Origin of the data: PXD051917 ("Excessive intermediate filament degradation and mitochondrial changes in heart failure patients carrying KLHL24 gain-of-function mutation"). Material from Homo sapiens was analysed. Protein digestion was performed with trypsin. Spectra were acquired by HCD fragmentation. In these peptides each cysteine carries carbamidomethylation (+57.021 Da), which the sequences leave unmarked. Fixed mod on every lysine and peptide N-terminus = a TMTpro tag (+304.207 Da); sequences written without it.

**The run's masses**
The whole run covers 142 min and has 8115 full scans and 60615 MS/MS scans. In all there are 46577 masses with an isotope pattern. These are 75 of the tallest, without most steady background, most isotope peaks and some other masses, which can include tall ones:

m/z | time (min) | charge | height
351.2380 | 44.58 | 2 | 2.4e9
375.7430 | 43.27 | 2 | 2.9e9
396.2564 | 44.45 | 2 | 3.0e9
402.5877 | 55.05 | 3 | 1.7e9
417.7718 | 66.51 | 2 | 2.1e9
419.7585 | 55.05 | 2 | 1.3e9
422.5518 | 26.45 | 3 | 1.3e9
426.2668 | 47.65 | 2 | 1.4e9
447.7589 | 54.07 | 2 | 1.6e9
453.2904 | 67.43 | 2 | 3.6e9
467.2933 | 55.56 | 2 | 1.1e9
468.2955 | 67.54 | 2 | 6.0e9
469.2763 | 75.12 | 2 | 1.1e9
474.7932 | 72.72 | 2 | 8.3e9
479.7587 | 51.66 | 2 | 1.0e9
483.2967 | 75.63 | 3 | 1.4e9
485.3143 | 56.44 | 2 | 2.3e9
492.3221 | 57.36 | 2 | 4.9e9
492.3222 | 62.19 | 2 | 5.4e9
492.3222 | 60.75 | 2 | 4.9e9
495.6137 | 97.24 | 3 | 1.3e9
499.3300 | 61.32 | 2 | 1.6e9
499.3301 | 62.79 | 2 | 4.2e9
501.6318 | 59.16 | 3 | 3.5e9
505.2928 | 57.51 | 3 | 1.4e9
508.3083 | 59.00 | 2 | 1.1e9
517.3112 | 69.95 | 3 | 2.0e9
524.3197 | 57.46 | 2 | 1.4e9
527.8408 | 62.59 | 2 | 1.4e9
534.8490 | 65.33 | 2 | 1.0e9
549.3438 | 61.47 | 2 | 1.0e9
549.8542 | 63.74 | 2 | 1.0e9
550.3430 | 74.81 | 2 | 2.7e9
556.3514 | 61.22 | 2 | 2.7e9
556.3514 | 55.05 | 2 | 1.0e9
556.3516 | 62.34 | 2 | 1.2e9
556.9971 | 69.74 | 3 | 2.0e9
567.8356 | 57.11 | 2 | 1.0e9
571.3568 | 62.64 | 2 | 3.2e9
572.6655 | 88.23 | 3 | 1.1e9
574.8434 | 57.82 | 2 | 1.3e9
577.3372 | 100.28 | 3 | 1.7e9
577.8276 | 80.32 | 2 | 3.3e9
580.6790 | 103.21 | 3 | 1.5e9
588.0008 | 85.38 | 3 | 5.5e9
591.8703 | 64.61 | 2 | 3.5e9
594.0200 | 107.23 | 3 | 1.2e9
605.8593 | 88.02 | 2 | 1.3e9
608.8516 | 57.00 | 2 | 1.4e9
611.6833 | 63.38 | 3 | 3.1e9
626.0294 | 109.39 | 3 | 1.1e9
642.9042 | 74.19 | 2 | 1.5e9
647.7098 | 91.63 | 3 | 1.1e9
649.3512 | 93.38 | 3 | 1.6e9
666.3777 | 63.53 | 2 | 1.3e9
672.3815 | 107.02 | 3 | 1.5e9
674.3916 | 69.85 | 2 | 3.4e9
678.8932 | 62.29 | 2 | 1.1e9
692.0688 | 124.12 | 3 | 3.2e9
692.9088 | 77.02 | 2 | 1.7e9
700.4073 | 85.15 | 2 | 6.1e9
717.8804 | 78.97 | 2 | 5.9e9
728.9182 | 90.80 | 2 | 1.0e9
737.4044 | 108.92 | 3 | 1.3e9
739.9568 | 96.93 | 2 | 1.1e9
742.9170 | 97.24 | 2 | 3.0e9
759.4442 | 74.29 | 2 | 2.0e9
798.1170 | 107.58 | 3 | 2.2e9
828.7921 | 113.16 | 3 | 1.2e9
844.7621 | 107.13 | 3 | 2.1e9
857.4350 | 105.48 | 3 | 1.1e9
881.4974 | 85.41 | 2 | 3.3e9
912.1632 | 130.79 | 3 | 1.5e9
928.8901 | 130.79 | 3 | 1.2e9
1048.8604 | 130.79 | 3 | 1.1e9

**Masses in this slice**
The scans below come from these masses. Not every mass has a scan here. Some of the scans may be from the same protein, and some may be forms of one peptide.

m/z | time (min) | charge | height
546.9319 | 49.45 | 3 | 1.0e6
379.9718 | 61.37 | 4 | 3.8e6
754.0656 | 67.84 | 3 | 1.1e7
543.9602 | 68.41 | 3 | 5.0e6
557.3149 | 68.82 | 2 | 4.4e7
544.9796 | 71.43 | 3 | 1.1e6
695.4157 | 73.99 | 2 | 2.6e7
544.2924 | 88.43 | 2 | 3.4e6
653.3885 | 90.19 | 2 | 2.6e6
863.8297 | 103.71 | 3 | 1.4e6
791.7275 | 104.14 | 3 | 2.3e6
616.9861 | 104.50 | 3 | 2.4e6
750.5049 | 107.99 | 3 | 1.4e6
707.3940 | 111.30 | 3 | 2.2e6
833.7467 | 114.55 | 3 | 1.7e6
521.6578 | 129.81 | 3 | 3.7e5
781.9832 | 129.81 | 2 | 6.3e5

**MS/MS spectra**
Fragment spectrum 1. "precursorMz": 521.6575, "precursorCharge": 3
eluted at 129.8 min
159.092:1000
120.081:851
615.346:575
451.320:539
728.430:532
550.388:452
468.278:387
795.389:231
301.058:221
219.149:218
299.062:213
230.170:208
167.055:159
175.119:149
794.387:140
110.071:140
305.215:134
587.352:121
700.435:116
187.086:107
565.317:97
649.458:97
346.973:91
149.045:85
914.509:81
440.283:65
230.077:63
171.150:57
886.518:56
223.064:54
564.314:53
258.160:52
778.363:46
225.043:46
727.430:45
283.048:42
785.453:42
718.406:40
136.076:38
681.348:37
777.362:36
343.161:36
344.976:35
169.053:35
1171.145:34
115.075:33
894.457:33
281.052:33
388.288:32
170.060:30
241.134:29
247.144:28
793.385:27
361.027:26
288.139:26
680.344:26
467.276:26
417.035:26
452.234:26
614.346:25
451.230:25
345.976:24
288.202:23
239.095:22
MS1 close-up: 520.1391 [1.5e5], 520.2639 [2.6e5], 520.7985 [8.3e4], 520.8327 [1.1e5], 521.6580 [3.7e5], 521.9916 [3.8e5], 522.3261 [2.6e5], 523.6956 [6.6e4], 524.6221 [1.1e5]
What each peak is:
451.320	y1+
550.388	y2+
649.458	y3+
468.278	b1+
615.346	b2+
728.430	b3+
914.509	b4+
440.283	a1+
587.352	a2+
700.435	a3+
886.518	a4+
120.081	immonium F
136.076	immonium Y
159.092	immonium W
305.215	cleaved tag
Suggested sequence: YFLWVVK
ID confidence: confident, 98%
Close rivals: nothing close
From: Growth factor receptor-bound protein 2 (GRB2, P62993)

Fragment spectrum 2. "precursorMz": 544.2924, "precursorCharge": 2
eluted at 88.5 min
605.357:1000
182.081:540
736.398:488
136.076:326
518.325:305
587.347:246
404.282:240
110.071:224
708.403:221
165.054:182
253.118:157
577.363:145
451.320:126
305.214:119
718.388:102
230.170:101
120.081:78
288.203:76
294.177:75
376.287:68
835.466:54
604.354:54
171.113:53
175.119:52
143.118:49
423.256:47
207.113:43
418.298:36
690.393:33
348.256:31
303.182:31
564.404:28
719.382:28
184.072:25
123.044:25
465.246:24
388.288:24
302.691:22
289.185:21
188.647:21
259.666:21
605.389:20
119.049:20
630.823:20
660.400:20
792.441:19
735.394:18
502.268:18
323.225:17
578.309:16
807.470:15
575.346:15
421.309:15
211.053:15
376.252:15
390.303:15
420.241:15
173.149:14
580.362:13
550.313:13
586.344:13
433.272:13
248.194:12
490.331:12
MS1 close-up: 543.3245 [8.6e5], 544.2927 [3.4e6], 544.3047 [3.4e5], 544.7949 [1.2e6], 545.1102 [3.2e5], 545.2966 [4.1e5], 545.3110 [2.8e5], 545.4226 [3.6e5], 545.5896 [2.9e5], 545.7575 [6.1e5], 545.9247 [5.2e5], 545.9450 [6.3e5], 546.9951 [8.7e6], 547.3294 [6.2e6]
What each peak is:
182.081	y1+
253.118	y2+
404.282	b1+
518.325	b2+
605.357	b3+
736.398	b4+
835.466	b5+
587.347	b3-H2O+
718.388	b4-H2O+
376.287	a1+
490.331	a2+
577.363	a3+
708.403	a4+
807.470	a5+
143.118	internal-VA-CO
171.113	internal-VA
136.076	immonium Y
305.214	cleaved tag
Suggested sequence: VNSMVAY
ID confidence: confident, 99%
Close rivals: nothing close
From: Mitotic spindle assembly checkpoint protein MAD2A (MAD2L1, Q13257)

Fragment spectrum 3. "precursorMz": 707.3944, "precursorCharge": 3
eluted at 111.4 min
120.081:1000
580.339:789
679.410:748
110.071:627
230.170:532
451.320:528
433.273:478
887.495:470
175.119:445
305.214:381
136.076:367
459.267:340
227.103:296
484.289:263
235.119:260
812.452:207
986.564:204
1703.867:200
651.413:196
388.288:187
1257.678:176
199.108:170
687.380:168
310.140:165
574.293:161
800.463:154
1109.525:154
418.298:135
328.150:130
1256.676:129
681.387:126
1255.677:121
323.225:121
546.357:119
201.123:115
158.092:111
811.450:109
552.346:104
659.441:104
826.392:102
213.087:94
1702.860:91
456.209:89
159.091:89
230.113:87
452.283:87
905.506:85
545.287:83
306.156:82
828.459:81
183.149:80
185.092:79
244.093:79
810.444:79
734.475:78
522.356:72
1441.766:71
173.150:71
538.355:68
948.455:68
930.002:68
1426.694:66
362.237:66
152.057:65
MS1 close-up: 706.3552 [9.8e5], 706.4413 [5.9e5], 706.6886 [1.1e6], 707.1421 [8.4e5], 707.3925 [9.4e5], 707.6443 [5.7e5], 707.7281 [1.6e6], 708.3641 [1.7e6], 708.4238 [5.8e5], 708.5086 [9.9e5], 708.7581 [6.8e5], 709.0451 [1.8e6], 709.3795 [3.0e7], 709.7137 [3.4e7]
What each peak is:
175.119	y1+
459.267	y4+
574.293	y5+
687.380	y6+
800.463	y7+
887.495	y8+
986.564	y9+
1441.766	y13+
433.273	b1+
580.339	b2+
679.410	b3+
905.506	b5+
158.092	y1-NH3+
552.346	a2+
651.413	a3+
199.108	internal-PE-CO
201.123	internal-SL
227.103	internal-PE
230.113	internal-TQ
310.140	internal-PET-H2O
328.150	internal-PET
456.209	internal-PETQ
120.081	immonium F
305.214	cleaved tag
Suggested sequence: QFVPETQVSLLDNGLR
ID confidence: confident, 99%
Close rivals: nothing close
From: Cytochrome b-c1 complex subunit 1, mitochondrial (UQCRC1, P31930)

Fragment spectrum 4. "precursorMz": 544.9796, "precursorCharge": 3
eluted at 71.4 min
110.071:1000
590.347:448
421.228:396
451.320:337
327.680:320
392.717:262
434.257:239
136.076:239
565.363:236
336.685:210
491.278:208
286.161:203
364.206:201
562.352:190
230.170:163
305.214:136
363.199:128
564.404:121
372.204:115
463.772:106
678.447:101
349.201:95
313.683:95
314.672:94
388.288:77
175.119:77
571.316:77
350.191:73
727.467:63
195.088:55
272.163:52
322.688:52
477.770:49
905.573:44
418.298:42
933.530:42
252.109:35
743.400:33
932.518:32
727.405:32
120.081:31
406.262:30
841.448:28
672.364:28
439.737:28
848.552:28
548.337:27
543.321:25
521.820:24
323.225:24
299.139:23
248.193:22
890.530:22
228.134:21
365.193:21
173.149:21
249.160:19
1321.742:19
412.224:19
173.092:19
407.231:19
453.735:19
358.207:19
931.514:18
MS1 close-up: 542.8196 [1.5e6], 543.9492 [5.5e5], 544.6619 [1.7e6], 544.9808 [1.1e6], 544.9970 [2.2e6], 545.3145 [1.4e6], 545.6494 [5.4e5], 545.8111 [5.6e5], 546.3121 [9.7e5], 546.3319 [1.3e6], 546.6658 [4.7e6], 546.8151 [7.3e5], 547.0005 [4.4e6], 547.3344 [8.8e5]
What each peak is:
451.320	y1+
564.404	y2+
727.467	y3+
890.530	y4+
434.257	b1+
571.316	b2+
286.161	b2++
672.364	b3+
336.685	b3++
743.400	b4+
372.204	b4++
453.735	b5++
327.680	b3-H2O++
363.199	b4-H2O++
406.262	a1+
543.321	a2+
173.092	internal-TA
110.071	immonium H
136.076	immonium Y
305.214	cleaved tag
Suggested sequence: EHTAYYIK
ID confidence: confident, 99%
Close rivals: nothing close
From: Cytochrome b-c1 complex subunit 1, mitochondrial (UQCRC1, P31930)
Probably co-isolated: EGVHGGLINK [z=3] - b2+ 491.278, y2+ 565.363, b3+ 590.347, y3+ 678.447, b4+ 727.405, b6+ 841.448, y5+ 848.552, y6+ 905.573

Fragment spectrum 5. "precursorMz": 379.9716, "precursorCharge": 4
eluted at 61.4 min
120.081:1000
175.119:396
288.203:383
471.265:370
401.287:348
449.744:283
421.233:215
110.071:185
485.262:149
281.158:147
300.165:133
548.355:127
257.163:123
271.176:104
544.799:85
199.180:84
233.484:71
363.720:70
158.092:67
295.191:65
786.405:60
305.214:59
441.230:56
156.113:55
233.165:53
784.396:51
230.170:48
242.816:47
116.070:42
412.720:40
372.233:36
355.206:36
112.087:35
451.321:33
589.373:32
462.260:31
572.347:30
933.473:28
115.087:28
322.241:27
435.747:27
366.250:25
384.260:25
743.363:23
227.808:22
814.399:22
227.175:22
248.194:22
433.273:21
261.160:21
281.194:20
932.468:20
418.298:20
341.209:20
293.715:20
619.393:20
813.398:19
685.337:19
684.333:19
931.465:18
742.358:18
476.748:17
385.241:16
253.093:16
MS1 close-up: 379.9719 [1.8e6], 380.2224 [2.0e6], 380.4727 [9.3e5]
What each peak is:
175.119	y1+
288.203	y2+
401.287	y3+
548.355	y4+
619.393	y5+
433.273	b1+
589.373	b2+
295.191	b2++
363.720	b3++
242.816	b3+++
421.233	b4++
281.158	b4+++
449.744	b5++
300.165	b5+++
485.262	b6++
158.092	y1-NH3+
271.176	y2-NH3+
384.260	y3-NH3+
572.347	b2-NH3+
355.206	b3-NH3++
412.720	b4-NH3++
441.230	b5-NH3++
476.748	b6-NH3++
199.180	internal-LI-CO
227.175	internal-LI
233.165	internal-FL-CO
253.093	internal-HD
261.160	internal-FL
110.071	immonium H
112.087	immonium R-NH3
120.081	immonium F
305.214	cleaved tag
Suggested sequence: QRHDGAFLIR
ID confidence: confident, 99%
Close rivals: nothing close
From: Growth factor receptor-bound protein 2 (GRB2, P62993)

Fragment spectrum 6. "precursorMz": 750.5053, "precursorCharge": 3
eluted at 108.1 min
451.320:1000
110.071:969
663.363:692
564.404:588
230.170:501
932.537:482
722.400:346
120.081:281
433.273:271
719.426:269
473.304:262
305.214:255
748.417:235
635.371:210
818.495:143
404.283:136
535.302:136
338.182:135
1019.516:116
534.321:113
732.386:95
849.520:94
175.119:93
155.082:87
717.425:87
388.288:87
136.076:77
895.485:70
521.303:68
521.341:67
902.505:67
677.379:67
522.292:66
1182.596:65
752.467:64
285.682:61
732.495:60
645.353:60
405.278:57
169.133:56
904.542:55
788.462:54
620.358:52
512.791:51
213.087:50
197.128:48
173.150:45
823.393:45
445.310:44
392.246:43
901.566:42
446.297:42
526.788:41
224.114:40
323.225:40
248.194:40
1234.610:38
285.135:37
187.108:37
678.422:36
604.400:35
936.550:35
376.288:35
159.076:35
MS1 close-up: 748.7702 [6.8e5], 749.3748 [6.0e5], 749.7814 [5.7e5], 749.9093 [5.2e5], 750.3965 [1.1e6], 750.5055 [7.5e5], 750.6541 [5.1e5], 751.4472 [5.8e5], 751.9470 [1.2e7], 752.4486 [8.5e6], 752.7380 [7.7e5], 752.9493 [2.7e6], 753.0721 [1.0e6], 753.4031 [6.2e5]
What each peak is: -
Suggested sequence: no peptide assigned

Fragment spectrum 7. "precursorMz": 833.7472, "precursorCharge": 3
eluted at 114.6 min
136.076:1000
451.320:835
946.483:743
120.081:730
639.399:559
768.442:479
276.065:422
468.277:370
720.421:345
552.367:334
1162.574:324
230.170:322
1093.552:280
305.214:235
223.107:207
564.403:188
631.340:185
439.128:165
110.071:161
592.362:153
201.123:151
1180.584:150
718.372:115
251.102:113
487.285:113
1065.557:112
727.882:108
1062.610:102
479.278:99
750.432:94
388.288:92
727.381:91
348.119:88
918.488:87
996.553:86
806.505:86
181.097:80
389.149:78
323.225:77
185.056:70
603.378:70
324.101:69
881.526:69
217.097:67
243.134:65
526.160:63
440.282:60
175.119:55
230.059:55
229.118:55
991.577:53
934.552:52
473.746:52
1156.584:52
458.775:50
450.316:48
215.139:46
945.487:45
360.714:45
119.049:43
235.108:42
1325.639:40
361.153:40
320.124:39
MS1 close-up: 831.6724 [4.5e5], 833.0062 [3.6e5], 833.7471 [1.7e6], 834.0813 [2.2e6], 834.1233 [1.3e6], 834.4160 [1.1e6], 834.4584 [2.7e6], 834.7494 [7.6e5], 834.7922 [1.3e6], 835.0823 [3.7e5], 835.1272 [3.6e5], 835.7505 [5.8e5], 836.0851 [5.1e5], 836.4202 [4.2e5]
What each peak is:
451.320	y1+
552.367	y2+
639.399	y3+
768.442	y4+
881.526	y5+
996.553	y6+
1156.584	y7+
468.277	b1+
631.340	b2+
718.372	b3+
946.483	b5+
1093.552	b6+
1180.584	b7+
750.432	y4-H2O+
1162.574	b7-H2O+
1325.639	b8-H2O+
440.282	a1+
918.488	a5+
1065.557	a6+
201.123	internal-DL-CO
215.139	internal-IE-CO
217.097	internal-FS-H2O
223.107	internal-YS-CO
229.118	internal-DL
235.108	internal-FS
243.134	internal-IE
251.102	internal-YS
276.065	internal-CD
324.101	internal-YC
389.149	internal-CDI
439.128	internal-YCD
526.160	internal-SYCD
120.081	immonium F
136.076	immonium Y
305.214	cleaved tag
Suggested sequence: YYSDLFSYCDIESTK
ID confidence: confident, 99%
Close rivals: nothing close
From: RalBP1-associated Eps domain-containing protein 1 (REPS1, Q96D71)

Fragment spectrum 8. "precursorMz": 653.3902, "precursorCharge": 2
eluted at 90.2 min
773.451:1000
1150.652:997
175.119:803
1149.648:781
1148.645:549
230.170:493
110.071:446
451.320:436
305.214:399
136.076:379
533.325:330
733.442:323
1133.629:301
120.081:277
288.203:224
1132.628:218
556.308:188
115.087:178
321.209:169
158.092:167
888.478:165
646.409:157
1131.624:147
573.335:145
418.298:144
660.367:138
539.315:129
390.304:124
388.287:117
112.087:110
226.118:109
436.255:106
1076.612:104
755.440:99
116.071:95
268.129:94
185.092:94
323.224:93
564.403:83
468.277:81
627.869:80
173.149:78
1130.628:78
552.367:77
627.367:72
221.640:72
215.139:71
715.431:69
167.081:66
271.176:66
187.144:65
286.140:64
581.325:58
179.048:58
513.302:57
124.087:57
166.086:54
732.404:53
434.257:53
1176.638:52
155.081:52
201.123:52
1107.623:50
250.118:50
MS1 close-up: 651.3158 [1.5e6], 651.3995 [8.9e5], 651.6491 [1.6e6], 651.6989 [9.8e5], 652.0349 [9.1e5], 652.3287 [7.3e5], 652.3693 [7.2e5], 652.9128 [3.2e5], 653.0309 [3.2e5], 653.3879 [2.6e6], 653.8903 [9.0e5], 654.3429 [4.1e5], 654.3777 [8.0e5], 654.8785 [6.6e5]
What each peak is:
175.119	y1+
288.203	y2+
573.335	y5+
660.367	y6+
773.451	y7+
888.478	y8+
418.298	b1+
533.325	b2+
646.409	b3+
733.442	b4+
158.092	y1-NH3+
271.176	y2-NH3+
556.308	y5-NH3+
755.440	y7-H2O+
715.431	b4-H2O+
390.304	a1+
268.129	internal-PST-H2O
286.140	internal-PST
112.087	immonium R-NH3
305.214	cleaved tag
Suggested sequence: IDISPSTLR
ID confidence: confident, 99%
Close rivals: nothing close
From: Bcl-2-associated transcription factor 1 (BCLAF1, Q9NYF8)

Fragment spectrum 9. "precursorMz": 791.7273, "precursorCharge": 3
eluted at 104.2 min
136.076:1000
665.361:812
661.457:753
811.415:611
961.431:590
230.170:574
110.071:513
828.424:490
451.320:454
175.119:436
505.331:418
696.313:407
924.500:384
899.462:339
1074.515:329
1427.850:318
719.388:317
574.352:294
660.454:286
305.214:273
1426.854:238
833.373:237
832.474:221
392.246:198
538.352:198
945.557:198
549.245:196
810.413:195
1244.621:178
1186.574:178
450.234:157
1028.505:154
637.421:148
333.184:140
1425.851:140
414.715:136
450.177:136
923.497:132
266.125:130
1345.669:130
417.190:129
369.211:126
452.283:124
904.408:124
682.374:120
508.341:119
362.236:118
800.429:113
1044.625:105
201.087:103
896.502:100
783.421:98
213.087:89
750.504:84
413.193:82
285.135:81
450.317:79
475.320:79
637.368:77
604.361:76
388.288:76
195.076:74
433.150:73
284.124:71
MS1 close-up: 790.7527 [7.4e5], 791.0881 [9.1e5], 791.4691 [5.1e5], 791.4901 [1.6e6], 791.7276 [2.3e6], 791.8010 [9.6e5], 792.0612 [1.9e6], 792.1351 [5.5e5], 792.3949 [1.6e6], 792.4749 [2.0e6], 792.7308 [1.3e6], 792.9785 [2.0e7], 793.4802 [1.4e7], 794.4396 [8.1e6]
What each peak is:
175.119	y1+
450.177	y3+
549.245	y4+
696.313	y5+
833.373	y6+
417.190	y6++
904.408	y7+
961.431	y8+
1074.515	y9+
1244.621	y11+
1345.669	y12+
392.246	b1+
505.331	b2+
665.361	b3+
828.424	b4+
899.462	b5+
1028.505	b6+
1186.574	b8+
433.150	y3-NH3+
810.413	b4-H2O+
637.368	a3+
800.429	a4+
201.087	internal-AE
266.125	internal-GAH
285.135	internal-HF
413.193	internal-GAHF
110.071	immonium H
136.076	immonium Y
305.214	cleaved tag
Suggested sequence: SICYAETGLLGAHFVCDR
ID confidence: confident, 99%
Close rivals: nothing close
From: Cytochrome b-c1 complex subunit 1, mitochondrial (UQCRC1, P31930)

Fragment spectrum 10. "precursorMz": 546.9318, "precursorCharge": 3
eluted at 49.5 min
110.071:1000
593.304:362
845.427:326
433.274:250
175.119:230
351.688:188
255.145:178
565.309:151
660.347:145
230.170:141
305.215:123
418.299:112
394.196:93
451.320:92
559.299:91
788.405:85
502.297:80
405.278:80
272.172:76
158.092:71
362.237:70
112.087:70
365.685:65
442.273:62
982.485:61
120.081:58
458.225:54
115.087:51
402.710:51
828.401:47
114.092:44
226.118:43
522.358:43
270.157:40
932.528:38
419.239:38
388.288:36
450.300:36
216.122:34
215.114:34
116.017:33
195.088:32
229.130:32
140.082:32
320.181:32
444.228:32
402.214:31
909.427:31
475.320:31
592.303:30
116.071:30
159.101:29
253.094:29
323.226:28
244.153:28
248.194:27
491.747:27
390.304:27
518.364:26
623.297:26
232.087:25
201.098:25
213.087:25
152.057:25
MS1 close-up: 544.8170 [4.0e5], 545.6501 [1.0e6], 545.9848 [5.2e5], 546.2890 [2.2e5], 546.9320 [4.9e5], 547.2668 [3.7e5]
What each peak is:
175.119	y1+
272.172	y2+
419.239	y3+
623.297	y5+
909.427	y8+
362.237	b1+
433.274	b2+
593.304	b3+
365.685	b4++
394.196	b5++
458.225	b6++
158.092	y1-NH3+
255.145	y2-NH3+
402.214	y3-NH3+
559.299	y5-CH4SO+
660.347	y6-CH4SO+
788.405	y7-CH4SO+
845.427	y8-CH4SO+
982.485	y9-CH4SO+
405.278	a2+
565.309	a3+
195.088	internal-HG
110.071	immonium H
112.087	immonium R-NH3
120.081	immonium F
305.215	cleaved tag
Suggested sequence: GACHGQTGM(ox)FPR
ID confidence: confident, 99%
Close rivals: nothing close
From: Growth factor receptor-bound protein 2 (GRB2, P62993)

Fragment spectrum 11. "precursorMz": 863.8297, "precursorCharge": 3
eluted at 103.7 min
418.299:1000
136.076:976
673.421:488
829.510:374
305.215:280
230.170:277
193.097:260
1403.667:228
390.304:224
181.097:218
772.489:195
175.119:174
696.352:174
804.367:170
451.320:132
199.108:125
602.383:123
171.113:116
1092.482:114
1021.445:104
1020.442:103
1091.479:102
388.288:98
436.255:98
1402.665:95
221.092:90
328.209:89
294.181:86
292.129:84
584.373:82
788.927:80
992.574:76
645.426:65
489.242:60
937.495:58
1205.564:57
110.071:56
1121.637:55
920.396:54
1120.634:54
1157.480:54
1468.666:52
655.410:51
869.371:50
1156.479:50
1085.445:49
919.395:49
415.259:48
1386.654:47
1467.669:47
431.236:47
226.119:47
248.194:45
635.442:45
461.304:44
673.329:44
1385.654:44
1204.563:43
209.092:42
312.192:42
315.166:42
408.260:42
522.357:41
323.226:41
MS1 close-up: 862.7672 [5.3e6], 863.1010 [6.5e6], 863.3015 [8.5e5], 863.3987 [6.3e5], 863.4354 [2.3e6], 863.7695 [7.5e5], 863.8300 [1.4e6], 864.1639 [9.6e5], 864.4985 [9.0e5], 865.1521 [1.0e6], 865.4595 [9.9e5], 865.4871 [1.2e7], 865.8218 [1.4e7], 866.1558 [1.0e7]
What each peak is:
315.166	y3+
696.352	b3+
305.215	cleaved tag
Suggested sequence: FEDPKFEVIEKPQA
ID confidence: unlikely, 30%
Close rivals: LMDNKQFQFGHALK (unlikely, 15%)
From: ATP synthase peripheral stalk subunit F6, mitochondrial (ATP5PF, P18859), if the peptide is right
Probably co-isolated: IPSAVGYQPTLATDM(ox)GTMQER [z=3] - y1+ 175.119, b3+ 602.383, b4+ 673.421, b5+ 772.489, b6+ 829.510, b7+ 992.574, b8+ 1120.634

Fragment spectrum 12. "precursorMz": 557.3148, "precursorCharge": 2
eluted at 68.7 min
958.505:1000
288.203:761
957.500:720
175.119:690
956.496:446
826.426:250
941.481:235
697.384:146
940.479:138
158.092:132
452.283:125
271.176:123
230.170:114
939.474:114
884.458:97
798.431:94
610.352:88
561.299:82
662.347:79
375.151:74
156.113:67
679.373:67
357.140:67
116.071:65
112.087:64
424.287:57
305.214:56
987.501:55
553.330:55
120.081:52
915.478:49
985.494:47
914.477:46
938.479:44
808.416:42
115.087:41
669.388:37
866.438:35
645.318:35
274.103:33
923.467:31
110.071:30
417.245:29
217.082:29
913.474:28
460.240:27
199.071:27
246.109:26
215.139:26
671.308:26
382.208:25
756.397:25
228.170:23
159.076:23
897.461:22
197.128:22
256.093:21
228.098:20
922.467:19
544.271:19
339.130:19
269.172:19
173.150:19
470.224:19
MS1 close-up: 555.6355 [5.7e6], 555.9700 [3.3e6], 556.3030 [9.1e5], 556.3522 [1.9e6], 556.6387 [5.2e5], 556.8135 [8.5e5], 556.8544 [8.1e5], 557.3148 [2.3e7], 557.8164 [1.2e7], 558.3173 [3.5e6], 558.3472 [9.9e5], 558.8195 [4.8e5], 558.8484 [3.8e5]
What each peak is:
175.119	y1+
288.203	y2+
417.245	y3+
561.299	y5+
662.347	y6+
452.283	b1+
553.330	b2+
610.352	b3+
697.384	b4+
826.426	b5+
158.092	y1-NH3+
271.176	y2-NH3+
544.271	y5-NH3+
645.318	y6-NH3+
679.373	b4-H2O+
808.416	b5-H2O+
424.287	a1+
669.388	a4+
798.431	a5+
228.098	internal-TGS-H2O
246.109	internal-TGS
256.093	internal-GSE-H2O
274.103	internal-GSE
375.151	internal-TGSE
112.087	immonium R-NH3
120.081	immonium F
305.214	cleaved tag
Suggested sequence: FTGSEIR
ID confidence: confident, 99%
Close rivals: nothing close
From: Cytochrome b-c1 complex subunit 1, mitochondrial (UQCRC1, P31930) (or a close relative)

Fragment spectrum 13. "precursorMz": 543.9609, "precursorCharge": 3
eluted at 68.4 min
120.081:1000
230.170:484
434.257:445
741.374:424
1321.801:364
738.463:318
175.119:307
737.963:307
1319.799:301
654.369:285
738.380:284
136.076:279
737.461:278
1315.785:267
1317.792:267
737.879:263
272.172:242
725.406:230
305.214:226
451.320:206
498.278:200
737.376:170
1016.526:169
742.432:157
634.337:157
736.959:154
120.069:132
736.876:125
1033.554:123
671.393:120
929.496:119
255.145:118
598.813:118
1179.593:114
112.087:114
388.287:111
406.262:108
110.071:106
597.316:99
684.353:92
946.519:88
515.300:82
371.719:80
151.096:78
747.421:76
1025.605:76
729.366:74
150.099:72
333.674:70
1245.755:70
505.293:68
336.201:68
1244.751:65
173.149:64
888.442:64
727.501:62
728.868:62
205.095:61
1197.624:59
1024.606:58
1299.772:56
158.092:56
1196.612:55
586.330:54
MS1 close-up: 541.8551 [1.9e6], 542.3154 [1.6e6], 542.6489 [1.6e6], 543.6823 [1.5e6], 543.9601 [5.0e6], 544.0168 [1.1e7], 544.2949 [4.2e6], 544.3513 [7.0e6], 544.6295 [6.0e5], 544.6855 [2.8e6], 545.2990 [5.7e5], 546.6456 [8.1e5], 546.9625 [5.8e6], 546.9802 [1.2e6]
What each peak is:
175.119	y1+
272.172	y2+
515.300	y4+
671.393	y6+
336.201	y6++
742.432	y7+
371.719	y7++
946.519	y9+
1033.554	y10+
1196.612	y11+
598.813	y11++
434.257	b1+
597.316	b2+
684.353	b3+
741.374	b4+
888.442	b5+
158.092	y1-NH3+
255.145	y2-NH3+
498.278	y4-NH3+
654.369	y6-NH3+
725.406	y7-NH3+
929.496	y9-NH3+
1016.526	y10-NH3+
1179.593	y11-NH3+
406.262	a1+
112.087	immonium R-NH3
120.081	immonium F
136.076	immonium Y
305.214	cleaved tag
1197.624	y11+ isotope
Suggested sequence: EYSGFAGVSRPR
ID confidence: confident, 99%
Close rivals: nothing close
From: Bcl-2-associated transcription factor 1 (BCLAF1, Q9NYF8)

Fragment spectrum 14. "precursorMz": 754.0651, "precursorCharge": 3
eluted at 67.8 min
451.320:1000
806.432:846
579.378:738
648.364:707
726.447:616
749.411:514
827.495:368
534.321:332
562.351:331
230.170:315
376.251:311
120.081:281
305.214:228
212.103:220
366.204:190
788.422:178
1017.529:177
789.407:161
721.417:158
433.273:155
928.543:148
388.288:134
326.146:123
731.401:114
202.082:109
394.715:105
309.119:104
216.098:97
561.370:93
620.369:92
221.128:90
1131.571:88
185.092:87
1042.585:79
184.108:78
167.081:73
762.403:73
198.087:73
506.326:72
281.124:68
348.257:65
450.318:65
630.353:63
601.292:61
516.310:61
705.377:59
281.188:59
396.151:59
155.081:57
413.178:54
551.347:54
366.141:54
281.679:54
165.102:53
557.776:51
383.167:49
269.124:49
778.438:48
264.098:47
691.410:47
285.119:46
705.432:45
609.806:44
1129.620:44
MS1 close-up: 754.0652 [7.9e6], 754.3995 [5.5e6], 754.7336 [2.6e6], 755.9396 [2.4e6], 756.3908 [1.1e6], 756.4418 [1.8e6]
What each peak is:
451.320	y1+
579.378	y2+
726.447	y3+
827.495	y4+
928.543	y5+
1042.585	y6+
1129.620	y7+
376.251	b1+
433.273	b2+
534.321	b3+
648.364	b4+
749.411	b5+
806.432	b6+
1017.529	b8+
1131.571	b9+
561.370	y2-H2O+
562.351	y2-NH3+
281.679	y2-NH3++
516.310	b3-H2O+
630.353	b4-H2O+
731.401	b5-H2O+
788.422	b6-H2O+
789.407	b6-NH3+
348.257	a1+
506.326	a3+
620.369	a4+
721.417	a5+
778.438	a6+
155.081	internal-GP
184.108	internal-PN-CO
198.087	internal-TN-H2O
202.082	internal-NS
212.103	internal-PN
216.098	internal-TN
269.124	internal-GPN
326.146	internal-PNN
383.167	internal-GPNN
413.178	internal-PNNS
120.081	immonium F
305.214	cleaved tag
Suggested sequence: AGTNTGPNNSNTTFQK
ID confidence: confident, 99%
Close rivals: nothing close
From: Bcl-2-associated transcription factor 1 (BCLAF1, Q9NYF8)

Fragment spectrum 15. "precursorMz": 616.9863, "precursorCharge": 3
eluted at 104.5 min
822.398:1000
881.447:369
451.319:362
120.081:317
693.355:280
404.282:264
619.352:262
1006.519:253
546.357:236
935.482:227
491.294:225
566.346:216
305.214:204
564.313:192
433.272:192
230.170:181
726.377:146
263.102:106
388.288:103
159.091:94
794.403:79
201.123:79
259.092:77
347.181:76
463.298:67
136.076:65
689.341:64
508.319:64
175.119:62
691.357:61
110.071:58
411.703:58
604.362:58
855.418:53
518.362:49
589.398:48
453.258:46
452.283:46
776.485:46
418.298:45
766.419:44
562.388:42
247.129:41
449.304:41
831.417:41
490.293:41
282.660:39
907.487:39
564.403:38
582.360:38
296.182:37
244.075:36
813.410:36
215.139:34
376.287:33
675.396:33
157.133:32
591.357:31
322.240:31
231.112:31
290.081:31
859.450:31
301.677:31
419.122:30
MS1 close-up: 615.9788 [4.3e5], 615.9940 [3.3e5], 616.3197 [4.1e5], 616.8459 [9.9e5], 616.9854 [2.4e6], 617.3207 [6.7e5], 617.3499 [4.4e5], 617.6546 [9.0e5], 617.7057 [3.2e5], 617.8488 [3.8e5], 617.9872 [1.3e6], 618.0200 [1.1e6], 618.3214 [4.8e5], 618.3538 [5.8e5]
What each peak is:
451.319	y1+
566.346	y2+
726.377	y3+
855.418	y4+
491.294	b1+
619.352	b2+
766.419	b3+
881.447	b4+
463.298	a1+
591.357	a2+
120.081	immonium F
159.091	immonium W
305.214	cleaved tag
Suggested sequence: WQFDIECDK
ID confidence: confident, 99%
Close rivals: nothing close
From: Mitotic spindle assembly checkpoint protein MAD2A (MAD2L1, Q13257)

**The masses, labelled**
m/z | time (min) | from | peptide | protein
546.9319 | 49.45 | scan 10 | GACHGQTGM(ox)FPR | GRB2
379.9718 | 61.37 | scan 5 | QRHDGAFLIR | GRB2
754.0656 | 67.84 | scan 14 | AGTNTGPNNSNTTFQK | BCLAF1
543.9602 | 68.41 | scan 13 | EYSGFAGVSRPR | BCLAF1
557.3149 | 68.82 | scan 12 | FTGSEIR | UQCRC1 (or a close relative)
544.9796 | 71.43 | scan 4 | EHTAYYIK | UQCRC1
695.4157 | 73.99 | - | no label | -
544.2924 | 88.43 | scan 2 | VNSMVAY | MAD2L1
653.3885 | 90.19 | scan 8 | IDISPSTLR | BCLAF1
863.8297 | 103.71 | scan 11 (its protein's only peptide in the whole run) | FEDPKFEVIEKPQA (only a guess) | ATP5PF, if the peptide is right (rests on one peptide)
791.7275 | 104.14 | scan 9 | SICYAETGLLGAHFVCDR | UQCRC1
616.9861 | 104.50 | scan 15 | WQFDIECDK | MAD2L1
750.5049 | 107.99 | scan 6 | no label | -
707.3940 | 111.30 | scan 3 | QFVPETQVSLLDNGLR | UQCRC1
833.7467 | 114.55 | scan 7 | YYSDLFSYCDIESTK | REPS1
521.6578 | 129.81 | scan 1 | YFLWVVK | GRB2
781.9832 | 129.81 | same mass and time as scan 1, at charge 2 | YFLWVVK | GRB2

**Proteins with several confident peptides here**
- Scans 1, 5 and 10: 3 peptides of Growth factor receptor-bound protein 2 (GRB2, P62993). These scans cover residues 77-86, 118-124 and 196-207 of its 217 residues.
- Scans 2 and 15: 2 peptides of Mitotic spindle assembly checkpoint protein MAD2A (MAD2L1, Q13257). These scans cover residues 100-108 and 193-199 of its 205 residues.
- Scans 3, 4, 9 and 12: 4 peptides of Cytochrome b-c1 complex subunit 1, mitochondrial (UQCRC1, P31930). These scans cover residues 43-58, 127-134, 270-276 and 345-362 of its 480 residues. 1 of the peptides could also come from a close relative.
- Scans 8, 13 and 14: 3 peptides of Bcl-2-associated transcription factor 1 (BCLAF1, Q9NYF8). These scans cover residues 655-663, 785-796 and 813-828 of its 920 residues.